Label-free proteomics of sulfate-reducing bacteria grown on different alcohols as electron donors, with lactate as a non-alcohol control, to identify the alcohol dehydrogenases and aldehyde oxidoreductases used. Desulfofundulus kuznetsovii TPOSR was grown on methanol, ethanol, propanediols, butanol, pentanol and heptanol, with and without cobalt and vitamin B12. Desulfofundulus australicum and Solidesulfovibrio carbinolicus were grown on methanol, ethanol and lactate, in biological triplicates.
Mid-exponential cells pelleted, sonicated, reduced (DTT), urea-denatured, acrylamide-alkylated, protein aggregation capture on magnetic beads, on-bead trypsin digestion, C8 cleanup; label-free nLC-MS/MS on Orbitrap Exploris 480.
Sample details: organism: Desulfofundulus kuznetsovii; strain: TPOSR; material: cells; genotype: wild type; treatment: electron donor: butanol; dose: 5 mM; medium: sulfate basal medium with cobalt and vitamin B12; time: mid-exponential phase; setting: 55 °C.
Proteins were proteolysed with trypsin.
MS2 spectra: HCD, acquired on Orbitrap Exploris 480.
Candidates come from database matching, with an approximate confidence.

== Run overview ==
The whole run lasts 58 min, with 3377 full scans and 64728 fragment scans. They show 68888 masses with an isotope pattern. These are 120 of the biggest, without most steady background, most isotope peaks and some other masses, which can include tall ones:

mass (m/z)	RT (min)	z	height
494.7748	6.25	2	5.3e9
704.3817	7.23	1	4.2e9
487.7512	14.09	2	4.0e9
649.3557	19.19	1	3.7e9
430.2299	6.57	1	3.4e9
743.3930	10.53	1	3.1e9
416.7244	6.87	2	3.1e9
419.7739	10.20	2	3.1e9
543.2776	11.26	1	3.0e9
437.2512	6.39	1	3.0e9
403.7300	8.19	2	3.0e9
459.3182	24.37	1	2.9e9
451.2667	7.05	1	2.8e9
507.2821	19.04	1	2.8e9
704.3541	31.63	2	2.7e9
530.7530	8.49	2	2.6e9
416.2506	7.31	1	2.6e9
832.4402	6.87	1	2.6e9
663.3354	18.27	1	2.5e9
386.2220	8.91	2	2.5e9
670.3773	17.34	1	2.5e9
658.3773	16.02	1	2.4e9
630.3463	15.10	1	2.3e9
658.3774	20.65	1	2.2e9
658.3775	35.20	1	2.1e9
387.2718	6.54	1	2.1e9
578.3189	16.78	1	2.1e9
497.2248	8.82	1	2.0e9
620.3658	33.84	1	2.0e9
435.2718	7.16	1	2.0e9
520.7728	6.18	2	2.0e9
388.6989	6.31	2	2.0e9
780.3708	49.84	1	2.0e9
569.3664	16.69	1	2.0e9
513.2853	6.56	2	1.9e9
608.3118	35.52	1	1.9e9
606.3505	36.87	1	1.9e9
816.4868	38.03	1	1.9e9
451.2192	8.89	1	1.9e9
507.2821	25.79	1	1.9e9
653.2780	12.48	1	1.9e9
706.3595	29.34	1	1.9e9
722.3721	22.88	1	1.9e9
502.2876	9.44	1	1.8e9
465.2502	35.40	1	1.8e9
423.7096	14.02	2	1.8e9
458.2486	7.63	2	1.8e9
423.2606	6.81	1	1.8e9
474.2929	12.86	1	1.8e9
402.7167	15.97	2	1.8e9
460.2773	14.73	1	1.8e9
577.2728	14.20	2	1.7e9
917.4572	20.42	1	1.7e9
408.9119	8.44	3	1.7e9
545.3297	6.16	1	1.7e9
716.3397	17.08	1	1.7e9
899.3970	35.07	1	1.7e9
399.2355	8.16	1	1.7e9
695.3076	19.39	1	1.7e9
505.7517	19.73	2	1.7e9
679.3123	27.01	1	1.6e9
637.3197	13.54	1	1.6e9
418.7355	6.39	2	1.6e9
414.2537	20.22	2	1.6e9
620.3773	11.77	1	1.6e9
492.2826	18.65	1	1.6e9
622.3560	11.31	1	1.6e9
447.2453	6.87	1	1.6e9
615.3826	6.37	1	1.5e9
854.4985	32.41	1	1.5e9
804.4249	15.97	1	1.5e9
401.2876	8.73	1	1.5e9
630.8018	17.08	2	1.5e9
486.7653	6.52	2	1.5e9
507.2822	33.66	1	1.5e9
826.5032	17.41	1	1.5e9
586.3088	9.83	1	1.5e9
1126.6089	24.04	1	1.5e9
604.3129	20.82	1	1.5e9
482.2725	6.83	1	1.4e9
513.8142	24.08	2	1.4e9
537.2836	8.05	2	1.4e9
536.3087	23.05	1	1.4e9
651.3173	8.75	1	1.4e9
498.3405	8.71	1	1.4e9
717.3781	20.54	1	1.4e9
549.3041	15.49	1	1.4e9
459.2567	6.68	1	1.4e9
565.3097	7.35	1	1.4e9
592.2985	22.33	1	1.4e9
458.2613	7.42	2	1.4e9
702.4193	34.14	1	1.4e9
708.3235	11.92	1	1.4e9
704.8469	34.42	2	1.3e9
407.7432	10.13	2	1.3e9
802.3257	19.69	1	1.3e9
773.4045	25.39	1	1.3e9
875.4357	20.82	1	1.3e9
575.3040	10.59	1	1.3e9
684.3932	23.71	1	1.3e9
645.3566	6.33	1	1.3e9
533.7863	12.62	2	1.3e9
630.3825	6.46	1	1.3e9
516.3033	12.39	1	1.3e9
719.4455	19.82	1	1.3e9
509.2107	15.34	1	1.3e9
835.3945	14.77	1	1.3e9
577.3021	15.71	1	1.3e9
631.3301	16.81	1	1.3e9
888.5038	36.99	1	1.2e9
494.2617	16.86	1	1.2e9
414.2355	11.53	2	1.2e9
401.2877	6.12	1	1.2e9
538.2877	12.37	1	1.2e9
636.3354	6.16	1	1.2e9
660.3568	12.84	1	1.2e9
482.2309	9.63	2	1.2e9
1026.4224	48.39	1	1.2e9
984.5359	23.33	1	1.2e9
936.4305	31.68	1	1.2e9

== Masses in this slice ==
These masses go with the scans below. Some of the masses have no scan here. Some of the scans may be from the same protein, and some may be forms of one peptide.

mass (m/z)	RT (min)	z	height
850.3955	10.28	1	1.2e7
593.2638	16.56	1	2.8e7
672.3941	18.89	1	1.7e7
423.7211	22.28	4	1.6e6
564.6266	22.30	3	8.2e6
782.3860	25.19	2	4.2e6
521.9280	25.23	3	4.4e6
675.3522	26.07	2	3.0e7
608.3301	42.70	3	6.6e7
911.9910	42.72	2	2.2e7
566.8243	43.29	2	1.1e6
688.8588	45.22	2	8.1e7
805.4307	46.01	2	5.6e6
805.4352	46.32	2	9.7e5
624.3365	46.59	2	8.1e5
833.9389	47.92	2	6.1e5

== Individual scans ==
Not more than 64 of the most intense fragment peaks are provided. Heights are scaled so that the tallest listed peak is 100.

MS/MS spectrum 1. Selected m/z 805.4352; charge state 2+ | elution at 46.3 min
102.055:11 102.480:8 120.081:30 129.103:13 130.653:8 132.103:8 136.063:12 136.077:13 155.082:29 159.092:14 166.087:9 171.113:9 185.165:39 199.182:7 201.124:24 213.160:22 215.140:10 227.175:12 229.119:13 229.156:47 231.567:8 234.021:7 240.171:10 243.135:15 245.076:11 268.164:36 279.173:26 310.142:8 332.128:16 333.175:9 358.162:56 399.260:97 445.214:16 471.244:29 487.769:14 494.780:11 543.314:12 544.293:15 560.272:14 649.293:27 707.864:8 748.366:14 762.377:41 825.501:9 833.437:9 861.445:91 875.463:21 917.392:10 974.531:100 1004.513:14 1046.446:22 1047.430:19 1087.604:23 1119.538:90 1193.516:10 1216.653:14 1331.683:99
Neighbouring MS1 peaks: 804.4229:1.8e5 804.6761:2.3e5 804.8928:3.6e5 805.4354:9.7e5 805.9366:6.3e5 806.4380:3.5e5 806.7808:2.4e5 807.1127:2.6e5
Interpreted peaks: y1 166.087, y2 279.173, b2 213.160, b7 748.366, b8 861.445, b9 974.531, b9++ 487.769, b10 1087.604, b11 1216.653, b12 1331.683, a2 185.165, int. LED 358.162, int. LLED 471.244, int. PHEDGL 649.293, immonium E 102.055, immonium F 120.081
Candidates, best first:
1) VIPHEDGLLLEDIF [45%]
2) VIPHEDGILLEDIF [45%]
The sequence fits with Ile and with Leu.
Source protein: Predicted RNA-binding protein (SAMN02745219_00572, A0A1M6C2Q7, Desulfofundulus thermosubterraneus)

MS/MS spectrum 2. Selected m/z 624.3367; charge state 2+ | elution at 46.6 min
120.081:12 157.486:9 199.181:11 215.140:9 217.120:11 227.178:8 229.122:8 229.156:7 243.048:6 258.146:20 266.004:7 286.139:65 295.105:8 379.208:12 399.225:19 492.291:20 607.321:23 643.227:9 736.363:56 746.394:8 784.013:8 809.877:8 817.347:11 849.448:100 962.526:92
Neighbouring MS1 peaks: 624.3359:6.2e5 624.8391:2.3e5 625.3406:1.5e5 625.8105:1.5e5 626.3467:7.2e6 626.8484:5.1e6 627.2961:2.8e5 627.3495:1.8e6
Interpreted peaks: y3 379.208, y4 492.291, y5 607.321, y6 736.363, y7 849.448, y8 962.526, b3 286.139, b4 399.225, a3 258.146, immonium F 120.081
Candidates, best first:
1) DGLLLEDIFGR [50%]
2) DGILLEDIFGR [50%]
The sequence fits with Ile and with Leu.
Source protein: Predicted RNA-binding protein (SAMN02745219_00572, A0A1M6C2Q7, Desulfofundulus thermosubterraneus)

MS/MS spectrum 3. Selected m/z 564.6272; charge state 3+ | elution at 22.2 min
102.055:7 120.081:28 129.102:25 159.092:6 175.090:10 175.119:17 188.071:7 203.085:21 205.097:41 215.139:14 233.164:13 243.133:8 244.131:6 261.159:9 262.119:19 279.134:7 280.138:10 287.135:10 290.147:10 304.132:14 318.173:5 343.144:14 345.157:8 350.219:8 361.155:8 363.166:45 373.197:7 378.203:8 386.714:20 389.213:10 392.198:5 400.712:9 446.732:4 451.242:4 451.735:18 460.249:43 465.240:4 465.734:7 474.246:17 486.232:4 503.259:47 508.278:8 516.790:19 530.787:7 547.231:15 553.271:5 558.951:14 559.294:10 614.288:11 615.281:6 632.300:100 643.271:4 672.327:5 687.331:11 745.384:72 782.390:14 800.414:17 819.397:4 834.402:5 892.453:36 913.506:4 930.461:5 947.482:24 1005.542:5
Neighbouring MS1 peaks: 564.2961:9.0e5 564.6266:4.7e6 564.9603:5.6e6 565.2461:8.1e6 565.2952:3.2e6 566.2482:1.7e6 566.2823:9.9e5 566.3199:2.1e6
Interpreted peaks: y1 175.119, y2 290.147, y3 389.213, y4 503.259, y5 632.300, y6 745.384, y6++ 373.197, y7 892.453, y7++ 446.732, y8 1005.542, y13++ 782.390, b2 244.131, b6 687.331, b7 800.414, b7++ 400.712, b8 947.482, b8++ 474.246, b9++ 530.787, y4-NH3 486.232, y5-H2O 614.288, y5-NH3 615.281, b7-NH3++ 392.198, b8-NH3 930.461, b8-H2O++ 465.240, b8-NH3++ 465.734, precursor-NH3+++ 558.951, int. EL-CO 215.139, int. LF-CO 233.164, int. EL 243.133, int. LF 261.159, immonium E 102.055, immonium F 120.081
Candidates, best first:
1) KDGKEELFLENVDR [99%]
Source protein: Predicted RNA-binding protein (SAMN02745219_00572, A0A1M6C2Q7, Desulfofundulus thermosubterraneus)

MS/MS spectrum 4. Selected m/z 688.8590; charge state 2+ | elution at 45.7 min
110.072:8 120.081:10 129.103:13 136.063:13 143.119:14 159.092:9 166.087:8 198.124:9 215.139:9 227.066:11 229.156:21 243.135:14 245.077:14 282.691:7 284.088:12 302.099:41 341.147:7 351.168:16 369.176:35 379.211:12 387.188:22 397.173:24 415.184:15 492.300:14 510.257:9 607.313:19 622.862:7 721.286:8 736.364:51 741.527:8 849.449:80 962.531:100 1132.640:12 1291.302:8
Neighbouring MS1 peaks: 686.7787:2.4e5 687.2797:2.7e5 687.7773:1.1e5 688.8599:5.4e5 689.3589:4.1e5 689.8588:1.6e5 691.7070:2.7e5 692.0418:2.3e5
Interpreted peaks: y3 379.211, y6 736.364, y7 849.449, y8 962.531, y10 1132.640, b2 245.077, b3 302.099, b4 415.184, b2-H2O 227.066, b3-H2O 284.088, b4-H2O 397.173, b5-H2O 510.257, a4 387.188, int. LE-CO 215.139, int. LE 243.135, immonium F 120.081
Candidates, best first:
1) EDGLLLEDIFGR [50%]
2) EDGILLEDIFGR [50%]
The sequence fits with Ile and with Leu.
Source protein: Predicted RNA-binding protein (SAMN02745219_00572, A0A1M6C2Q7, Desulfofundulus thermosubterraneus)

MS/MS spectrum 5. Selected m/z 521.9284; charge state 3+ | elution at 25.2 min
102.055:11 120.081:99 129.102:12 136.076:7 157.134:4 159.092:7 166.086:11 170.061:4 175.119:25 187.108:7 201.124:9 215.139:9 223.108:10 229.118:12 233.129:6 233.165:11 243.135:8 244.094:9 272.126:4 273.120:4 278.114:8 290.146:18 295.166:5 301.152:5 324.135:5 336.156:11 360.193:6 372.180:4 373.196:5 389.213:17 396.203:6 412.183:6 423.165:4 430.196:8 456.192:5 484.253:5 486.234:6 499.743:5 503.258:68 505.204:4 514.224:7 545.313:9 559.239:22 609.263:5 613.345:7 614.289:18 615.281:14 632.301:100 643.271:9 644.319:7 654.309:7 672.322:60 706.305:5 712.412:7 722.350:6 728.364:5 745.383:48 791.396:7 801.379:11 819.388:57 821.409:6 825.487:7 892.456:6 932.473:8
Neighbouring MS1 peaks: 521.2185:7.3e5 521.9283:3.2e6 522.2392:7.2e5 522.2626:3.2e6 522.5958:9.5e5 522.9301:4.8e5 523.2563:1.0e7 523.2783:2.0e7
Against scan 3, this peptide measures about 128.10 Da lighter. Recurring here: scan 3's y1, y2, y3, y4, y5, y6, y6++ and y7. Shifted by that mass: scan 3's b6 to 559.239 (b5 here), b7 to 672.322 (b6 here), b8 to 819.388 (b7 here).
Interpreted peaks: y1 175.119, y2 290.146, y3 389.213, y4 503.258, y5 632.301, y6 745.383, y6++ 373.196, y7 892.456, b3 301.152, b4 430.196, b5 559.239, b6 672.322, b7 819.388, b8 932.473, y2-NH3 273.120, y4-NH3 486.234, y5-H2O 614.289, y6-NH3 728.364, b4-H2O 412.183, b6-H2O 654.309, b7-H2O 801.379, a7 791.396, int. EL-CO 215.139, int. EL 243.135, int. EN 244.094, int. EEL 372.180, immonium E 102.055, immonium F 120.081
Candidates, best first:
1) DGKEELFLENVDR [99%]
Source protein: Predicted RNA-binding protein (SAMN02745219_00572, A0A1M6C2Q7, Desulfofundulus thermosubterraneus)

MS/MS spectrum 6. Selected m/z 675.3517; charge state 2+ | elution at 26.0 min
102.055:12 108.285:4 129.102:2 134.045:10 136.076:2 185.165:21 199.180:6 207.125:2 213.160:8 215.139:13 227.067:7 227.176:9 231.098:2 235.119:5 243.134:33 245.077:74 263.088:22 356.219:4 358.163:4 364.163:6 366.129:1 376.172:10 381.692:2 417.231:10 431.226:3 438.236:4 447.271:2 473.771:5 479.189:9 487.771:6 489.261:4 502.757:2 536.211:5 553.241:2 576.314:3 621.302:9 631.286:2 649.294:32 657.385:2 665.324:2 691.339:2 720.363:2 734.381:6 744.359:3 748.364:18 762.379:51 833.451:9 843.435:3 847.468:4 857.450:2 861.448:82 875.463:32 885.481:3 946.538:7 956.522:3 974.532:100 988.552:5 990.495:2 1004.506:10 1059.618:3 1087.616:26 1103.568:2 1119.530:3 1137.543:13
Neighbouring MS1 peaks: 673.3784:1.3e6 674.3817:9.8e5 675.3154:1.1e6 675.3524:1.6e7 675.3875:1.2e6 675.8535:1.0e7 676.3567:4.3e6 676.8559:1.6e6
Interpreted peaks: y1 134.045, y2 263.088, y3 376.172, y4 489.261, y10 1137.543, b2 213.160, b4 447.271, b5 576.314, b6 691.339, b7 748.364, b8 861.448, b8++ 431.226, b9 974.532, b9++ 487.771, b10 1087.616, y2-H2O 245.077, y3-H2O 358.163, y10-H2O 1119.530, b8-H2O 843.435, b9-H2O 956.522, a2 185.165, a8 833.451, a9 946.538, a10 1059.618, int. LL-CO 199.180, int. PH-CO 207.125, int. LE-CO 215.139, int. LL 227.176, int. PH 235.119, int. LE 243.134, int. LLE 356.219, int. PHE 364.163, int. PHED 479.189, int. PHEDG 536.211, int. PHEDGL 649.294, immonium E 102.055
Candidates, best first:
1) VIPHEDGLLLED [50%]
2) VIPHEDGILLED [50%]
The sequence fits with Ile and with Leu.
Source protein: Predicted RNA-binding protein (SAMN02745219_00572, A0A1M6C2Q7, Desulfofundulus thermosubterraneus)

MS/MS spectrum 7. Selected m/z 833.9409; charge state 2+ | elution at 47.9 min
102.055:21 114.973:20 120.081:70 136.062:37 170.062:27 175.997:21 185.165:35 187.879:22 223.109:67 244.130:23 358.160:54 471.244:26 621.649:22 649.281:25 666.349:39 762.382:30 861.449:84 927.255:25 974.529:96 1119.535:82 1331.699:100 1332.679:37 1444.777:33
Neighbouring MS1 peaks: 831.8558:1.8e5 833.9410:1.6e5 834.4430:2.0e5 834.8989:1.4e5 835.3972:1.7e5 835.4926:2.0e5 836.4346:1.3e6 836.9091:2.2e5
Interpreted peaks: y2 223.109, b8 861.449, b9 974.529, b12 1331.699, b12++ 666.349, b13 1444.777, a2 185.165, int. LED 358.160, int. LLED 471.244, immonium E 102.055, immonium F 120.081
Candidates, best first:
1) VIPHEDGLLLEDIFG [45%]
2) VIPHEDGILLEDIFG [45%]
The sequence fits with Ile and with Leu.
Source protein: Predicted RNA-binding protein (SAMN02745219_00572, A0A1M6C2Q7, Desulfofundulus thermosubterraneus)

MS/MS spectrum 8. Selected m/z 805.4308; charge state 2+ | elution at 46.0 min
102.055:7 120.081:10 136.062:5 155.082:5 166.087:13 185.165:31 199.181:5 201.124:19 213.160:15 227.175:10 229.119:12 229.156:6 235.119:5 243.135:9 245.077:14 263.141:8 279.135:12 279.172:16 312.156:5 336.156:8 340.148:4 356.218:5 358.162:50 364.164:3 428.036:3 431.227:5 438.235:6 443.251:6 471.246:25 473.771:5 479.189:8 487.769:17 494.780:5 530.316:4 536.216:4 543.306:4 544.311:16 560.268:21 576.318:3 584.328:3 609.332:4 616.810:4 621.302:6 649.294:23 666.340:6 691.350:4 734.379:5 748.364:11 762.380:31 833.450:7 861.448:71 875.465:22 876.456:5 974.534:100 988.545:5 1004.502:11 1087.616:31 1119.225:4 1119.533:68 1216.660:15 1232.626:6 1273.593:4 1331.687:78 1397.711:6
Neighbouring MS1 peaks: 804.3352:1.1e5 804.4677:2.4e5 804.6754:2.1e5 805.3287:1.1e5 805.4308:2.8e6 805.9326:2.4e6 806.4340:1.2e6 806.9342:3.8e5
Interpreted peaks: y1 166.087, y2 279.172, b2 213.160, b5 576.318, b7 748.364, b8 861.448, b8++ 431.227, b9 974.534, b9++ 487.769, b10 1087.616, b10++ 544.311, b11 1216.660, b12 1331.687, b12++ 666.340, a2 185.165, a8 833.450, int. LL-CO 199.181, int. DI-CO 201.124, int. LL 227.175, int. DI 229.119, int. PH 235.119, int. LE 243.135, int. ED 245.077, int. LLE 356.218, int. LED 358.162, int. PHE 364.164, int. LLED 471.246, int. PHED 479.189, int. PHEDGL 649.294, immonium E 102.055, immonium F 120.081
Candidates, best first:
1) VIPHEDGLLLEDIF [50%]
2) VIPHEDGILLEDIF [50%]
The sequence fits with Ile and with Leu.
Source protein: Predicted RNA-binding protein (SAMN02745219_00572, A0A1M6C2Q7, Desulfofundulus thermosubterraneus)

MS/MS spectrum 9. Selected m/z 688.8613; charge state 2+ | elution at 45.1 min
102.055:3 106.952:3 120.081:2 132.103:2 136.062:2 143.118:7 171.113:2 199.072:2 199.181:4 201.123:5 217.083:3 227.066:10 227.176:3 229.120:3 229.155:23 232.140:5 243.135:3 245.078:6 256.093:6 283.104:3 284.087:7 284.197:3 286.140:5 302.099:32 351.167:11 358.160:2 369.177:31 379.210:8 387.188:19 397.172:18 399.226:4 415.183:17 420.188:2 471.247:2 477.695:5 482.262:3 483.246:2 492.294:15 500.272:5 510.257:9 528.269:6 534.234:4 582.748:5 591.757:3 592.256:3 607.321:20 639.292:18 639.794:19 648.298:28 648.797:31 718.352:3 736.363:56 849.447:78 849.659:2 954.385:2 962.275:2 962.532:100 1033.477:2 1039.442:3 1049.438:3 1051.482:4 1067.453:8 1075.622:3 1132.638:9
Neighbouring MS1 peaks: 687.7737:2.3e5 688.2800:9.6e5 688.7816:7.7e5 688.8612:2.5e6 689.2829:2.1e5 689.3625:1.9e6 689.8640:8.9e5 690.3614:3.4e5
Interpreted peaks: y2 232.140, y3 379.210, y4 492.294, y5 607.321, y6 736.363, y7 849.447, y8 962.532, y9 1075.622, y10 1132.638, b2 245.078, b3 302.099, b4 415.183, b5 528.269, y6-H2O 718.352, b2-H2O 227.066, b3-H2O 284.087, b4-H2O 397.172, b5-H2O 510.257, a1 102.055, a2 217.083, a4 387.188, a5 500.272, int. GL-CO 143.118, int. GL 171.113, int. LL-CO 199.181, int. DI-CO 201.123, int. LL 227.176, int. DI 229.120, int. LE 243.135, int. GLL 284.197, int. DGL 286.140, int. LED 358.160, int. DGLL 399.226, int. LLED 471.247, immonium F 120.081
Candidates, best first:
1) EDGLLLEDIFGR [50%]
2) EDGILLEDIFGR [50%]
The sequence fits with Ile and with Leu.
Source protein: Predicted RNA-binding protein (SAMN02745219_00572, A0A1M6C2Q7, Desulfofundulus thermosubterraneus)

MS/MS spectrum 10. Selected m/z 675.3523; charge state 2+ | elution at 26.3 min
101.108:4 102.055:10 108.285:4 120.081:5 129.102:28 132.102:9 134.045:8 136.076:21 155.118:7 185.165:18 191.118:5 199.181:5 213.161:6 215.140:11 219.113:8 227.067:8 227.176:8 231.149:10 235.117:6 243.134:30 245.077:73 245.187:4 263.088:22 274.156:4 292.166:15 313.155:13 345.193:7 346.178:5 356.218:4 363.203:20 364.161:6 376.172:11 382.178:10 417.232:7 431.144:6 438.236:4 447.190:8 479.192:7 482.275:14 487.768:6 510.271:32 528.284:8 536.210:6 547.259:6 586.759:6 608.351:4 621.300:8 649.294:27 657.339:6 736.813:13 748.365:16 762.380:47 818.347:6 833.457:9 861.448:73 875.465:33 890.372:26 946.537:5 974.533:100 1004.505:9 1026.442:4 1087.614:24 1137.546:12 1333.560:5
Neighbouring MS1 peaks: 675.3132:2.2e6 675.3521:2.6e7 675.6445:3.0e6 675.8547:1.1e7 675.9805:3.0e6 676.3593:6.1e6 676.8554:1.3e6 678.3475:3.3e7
Interpreted peaks: y1 134.045, y2 263.088, y3 376.172, y10 1137.546, b2 213.161, b6++ 346.178, b7 748.365, b8 861.448, b9 974.533, b9++ 487.768, b10 1087.614, y2-H2O 245.077, a2 185.165, a8 833.457, a9 946.537, int. LLE 356.218, int. PHE 364.161, int. PHED 479.192, int. PHEDG 536.210, int. PHEDGL 649.294, immonium E 102.055
Candidates, best first:
1) VIPHEDGLLLED [50%]
2) VIPHEDGILLED [50%]
The sequence fits with Ile and with Leu.
Source protein: Predicted RNA-binding protein (SAMN02745219_00572, A0A1M6C2Q7, Desulfofundulus thermosubterraneus)

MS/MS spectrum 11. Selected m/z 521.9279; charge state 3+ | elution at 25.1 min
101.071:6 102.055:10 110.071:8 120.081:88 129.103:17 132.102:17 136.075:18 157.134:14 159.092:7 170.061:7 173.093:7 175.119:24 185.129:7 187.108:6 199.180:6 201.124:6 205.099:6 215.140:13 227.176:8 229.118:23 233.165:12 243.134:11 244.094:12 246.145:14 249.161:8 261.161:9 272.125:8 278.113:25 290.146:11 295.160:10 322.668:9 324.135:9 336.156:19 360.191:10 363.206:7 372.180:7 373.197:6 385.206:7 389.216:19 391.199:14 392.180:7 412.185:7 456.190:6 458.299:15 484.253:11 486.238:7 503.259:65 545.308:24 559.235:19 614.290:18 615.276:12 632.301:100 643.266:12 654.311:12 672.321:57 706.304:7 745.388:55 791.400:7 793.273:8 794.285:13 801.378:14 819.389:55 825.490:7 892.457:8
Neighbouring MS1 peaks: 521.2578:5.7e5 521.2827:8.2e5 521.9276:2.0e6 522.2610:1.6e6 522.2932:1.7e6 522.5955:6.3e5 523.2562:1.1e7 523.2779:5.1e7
Same precursor as scan 5 and at about the same time. Recurring here: scan 5's y1, y2, y3, y4, y5, y6, y6++ and y7.
Interpreted peaks: y1 175.119, y2 290.146, y3 389.216, y4 503.259, y5 632.301, y6 745.388, y6++ 373.197, y7 892.457, b5 559.235, b6 672.321, b7 819.389, y4-NH3 486.238, y5-H2O 614.290, y5-NH3 615.276, b4-H2O 412.185, b6-H2O 654.311, b7-H2O 801.378, a7 791.400, int. EL-CO 215.140, int. LF-CO 233.165, int. EL 243.134, int. EN 244.094, int. LF 261.161, int. EEL 372.180, immonium E 102.055, immonium F 120.081
Candidates, best first:
1) DGKEELFLENVDR [99%]
Source protein: Predicted RNA-binding protein (SAMN02745219_00572, A0A1M6C2Q7, Desulfofundulus thermosubterraneus)

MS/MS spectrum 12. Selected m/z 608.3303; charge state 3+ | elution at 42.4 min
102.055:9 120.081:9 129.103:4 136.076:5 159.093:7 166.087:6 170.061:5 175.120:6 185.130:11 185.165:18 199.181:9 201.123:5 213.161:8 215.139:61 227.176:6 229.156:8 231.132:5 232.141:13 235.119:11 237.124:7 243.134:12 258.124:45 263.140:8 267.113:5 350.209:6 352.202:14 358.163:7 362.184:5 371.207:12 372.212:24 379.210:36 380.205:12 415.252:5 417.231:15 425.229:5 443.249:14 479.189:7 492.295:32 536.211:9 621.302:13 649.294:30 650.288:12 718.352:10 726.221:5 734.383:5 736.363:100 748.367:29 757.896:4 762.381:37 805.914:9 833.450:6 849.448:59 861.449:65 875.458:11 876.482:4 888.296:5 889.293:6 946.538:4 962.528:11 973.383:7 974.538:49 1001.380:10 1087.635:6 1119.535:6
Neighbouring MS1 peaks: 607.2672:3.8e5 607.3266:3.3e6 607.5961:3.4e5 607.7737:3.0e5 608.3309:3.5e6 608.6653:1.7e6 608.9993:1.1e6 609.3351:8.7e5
Interpreted peaks: y1 175.120, y2 232.141, y3 379.210, y4 492.295, y6 736.363, y7 849.448, y7++ 425.229, y8 962.528, y14++ 805.914, b2 213.161, b7 748.367, b8 861.449, b9 974.538, y3-NH3 362.184, y6-H2O 718.352, a2 185.165, a8 833.450, a9 946.538, int. IL-CO 199.181, int. LE-CO 215.139, int. IL 227.176, int. PH 235.119, int. LE 243.134, int. LED 358.163, int. PHED 479.189, int. PHEDG 536.211, int. PHEDGI 649.294, immonium E 102.055, immonium F 120.081
Candidates, best first:
1) VIPHEDGILLEDIFGR [70%]
2) VIPHEDGLLLEDIFGR [30%]
The sequence fits with Ile and with Leu.
Source protein: Predicted RNA-binding protein (SAMN02745219_00572, A0A1M6C2Q7, Desulfofundulus thermosubterraneus)

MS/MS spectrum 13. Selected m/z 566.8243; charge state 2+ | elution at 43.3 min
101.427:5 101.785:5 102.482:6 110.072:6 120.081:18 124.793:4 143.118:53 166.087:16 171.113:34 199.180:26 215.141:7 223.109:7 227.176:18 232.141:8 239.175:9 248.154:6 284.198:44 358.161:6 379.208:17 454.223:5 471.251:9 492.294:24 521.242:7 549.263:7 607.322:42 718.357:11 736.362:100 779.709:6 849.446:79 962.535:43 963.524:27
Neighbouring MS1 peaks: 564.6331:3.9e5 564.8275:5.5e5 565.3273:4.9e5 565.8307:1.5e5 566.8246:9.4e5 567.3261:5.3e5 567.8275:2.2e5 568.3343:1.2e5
Interpreted peaks: y2 232.141, y3 379.208, y4 492.294, y5 607.322, y6 736.362, y7 849.446, y8 962.535, b2 171.113, b3 284.198, y6-H2O 718.357, a2 143.118, int. LL-CO 199.180, int. LL 227.176, int. LED 358.161, immonium F 120.081
Candidates, best first:
1) GLLLEDIFGR [50%]
2) GILLEDIFGR [50%]
The sequence fits with Ile and with Leu.
Source protein: Predicted RNA-binding protein (SAMN02745219_00572, A0A1M6C2Q7, Desulfofundulus thermosubterraneus)

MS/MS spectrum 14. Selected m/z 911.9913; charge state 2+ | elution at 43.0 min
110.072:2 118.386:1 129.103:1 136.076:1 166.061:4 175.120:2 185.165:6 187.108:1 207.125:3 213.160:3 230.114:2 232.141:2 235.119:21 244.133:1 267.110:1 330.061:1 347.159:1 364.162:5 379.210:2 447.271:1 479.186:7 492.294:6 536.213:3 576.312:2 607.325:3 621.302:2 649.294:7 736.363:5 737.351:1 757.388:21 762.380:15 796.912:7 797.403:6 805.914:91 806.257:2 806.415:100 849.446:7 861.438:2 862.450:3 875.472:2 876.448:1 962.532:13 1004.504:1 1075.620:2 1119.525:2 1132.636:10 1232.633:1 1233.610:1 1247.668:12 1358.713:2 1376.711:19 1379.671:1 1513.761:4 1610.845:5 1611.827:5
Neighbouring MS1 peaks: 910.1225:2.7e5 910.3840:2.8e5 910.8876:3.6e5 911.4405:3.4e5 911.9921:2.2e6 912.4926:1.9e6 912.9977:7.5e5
Interpreted peaks: y1 175.120, y2 232.141, y3 379.210, y4 492.294, y5 607.325, y6 736.363, y7 849.446, y8 962.532, y9 1075.620, y10 1132.636, y11 1247.668, y12 1376.711, y13 1513.761, y13++ 757.388, y14 1610.845, y14++ 805.914, y15++ 862.450, b2 213.160, b4 447.271, b5 576.312, b8 861.438, y12-H2O 1358.713, y14-H2O++ 796.912, y14-NH3++ 797.403, a2 185.165, int. PH-CO 207.125, int. PH 235.119, int. HE 267.110, int. PHE 364.162, int. PHED 479.186, int. PHEDG 536.213, int. PHEDGI 649.294, immonium H 110.072, y14++ isotope 806.415
Candidates, best first:
1) VIPHEDGILLEDIFGR [70%]
2) VIPHEDGLLLEDIFGR [30%]
The sequence fits with Ile and with Leu.
Source protein: Predicted RNA-binding protein (SAMN02745219_00572, A0A1M6C2Q7, Desulfofundulus thermosubterraneus)

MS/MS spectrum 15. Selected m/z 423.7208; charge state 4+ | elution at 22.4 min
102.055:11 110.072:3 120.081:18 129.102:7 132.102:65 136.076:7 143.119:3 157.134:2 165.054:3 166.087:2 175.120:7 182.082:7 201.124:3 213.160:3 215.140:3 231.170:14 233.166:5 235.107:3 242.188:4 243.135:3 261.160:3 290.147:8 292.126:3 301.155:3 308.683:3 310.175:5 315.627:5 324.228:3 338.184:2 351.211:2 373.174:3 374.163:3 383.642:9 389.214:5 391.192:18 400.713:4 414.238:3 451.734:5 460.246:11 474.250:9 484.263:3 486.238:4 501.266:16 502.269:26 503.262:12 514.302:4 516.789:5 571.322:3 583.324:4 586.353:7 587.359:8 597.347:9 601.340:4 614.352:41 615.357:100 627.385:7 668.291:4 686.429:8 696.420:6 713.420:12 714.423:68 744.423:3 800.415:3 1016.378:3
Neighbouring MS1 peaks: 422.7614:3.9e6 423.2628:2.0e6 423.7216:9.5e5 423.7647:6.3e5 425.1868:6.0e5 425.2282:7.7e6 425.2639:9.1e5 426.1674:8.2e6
Same neutral mass as scan 3, at another charge and at about the same time. The peaks in common include scan 3's b7, b7++, b8++, y1, y2, y3 and y4.
Interpreted peaks: y1 175.120, y2 290.147, y3 389.214, y4 503.262, b3 301.155, b7 800.415, b7++ 400.713, b8++ 474.250, y4-NH3 486.238, immonium E 102.055, immonium F 120.081
Candidates, best first:
1) KDGKEELFLENVDR [90%]
Source protein: Predicted RNA-binding protein (SAMN02745219_00572, A0A1M6C2Q7, Desulfofundulus thermosubterraneus)

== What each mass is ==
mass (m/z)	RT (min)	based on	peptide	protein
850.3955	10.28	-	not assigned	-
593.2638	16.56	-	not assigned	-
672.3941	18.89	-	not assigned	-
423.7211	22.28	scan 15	KDGKEELFLENVDR	Predicted RNA-binding protein (A0A1M6C2Q7)
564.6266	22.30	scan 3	KDGKEELFLENVDR	Predicted RNA-binding protein (A0A1M6C2Q7)
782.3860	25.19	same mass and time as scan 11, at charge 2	DGKEELFLENVDR	Predicted RNA-binding protein (A0A1M6C2Q7)
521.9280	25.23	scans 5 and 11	DGKEELFLENVDR	Predicted RNA-binding protein (A0A1M6C2Q7)
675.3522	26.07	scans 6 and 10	VIPHEDGLLLED (I or L uncertain)	Predicted RNA-binding protein (A0A1M6C2Q7)
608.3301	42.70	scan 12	VIPHEDGILLEDIFGR (I or L uncertain)	Predicted RNA-binding protein (A0A1M6C2Q7)
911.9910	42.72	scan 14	VIPHEDGILLEDIFGR (I or L uncertain)	Predicted RNA-binding protein (A0A1M6C2Q7)
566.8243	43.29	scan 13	GLLLEDIFGR (I or L uncertain)	Predicted RNA-binding protein (A0A1M6C2Q7)
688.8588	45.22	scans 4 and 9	EDGLLLEDIFGR (I or L uncertain)	Predicted RNA-binding protein (A0A1M6C2Q7)
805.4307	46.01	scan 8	VIPHEDGLLLEDIF (I or L uncertain)	Predicted RNA-binding protein (A0A1M6C2Q7)
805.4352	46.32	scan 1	VIPHEDGLLLEDIF (I or L uncertain)	Predicted RNA-binding protein (A0A1M6C2Q7)
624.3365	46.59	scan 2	DGLLLEDIFGR (I or L uncertain)	Predicted RNA-binding protein (A0A1M6C2Q7)
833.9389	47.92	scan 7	VIPHEDGLLLEDIFG (I or L uncertain)	Predicted RNA-binding protein (A0A1M6C2Q7)

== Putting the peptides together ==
- Scans 1, 2, 3, 4, 5, 6, 7, 8, 9, 10, 11, 12, 13, 14 and 15: 9 peptides of Predicted RNA-binding protein (SAMN02745219_00572, A0A1M6C2Q7, Desulfofundulus thermosubterraneus). These scans cover residues 10-39 of its 63 residues.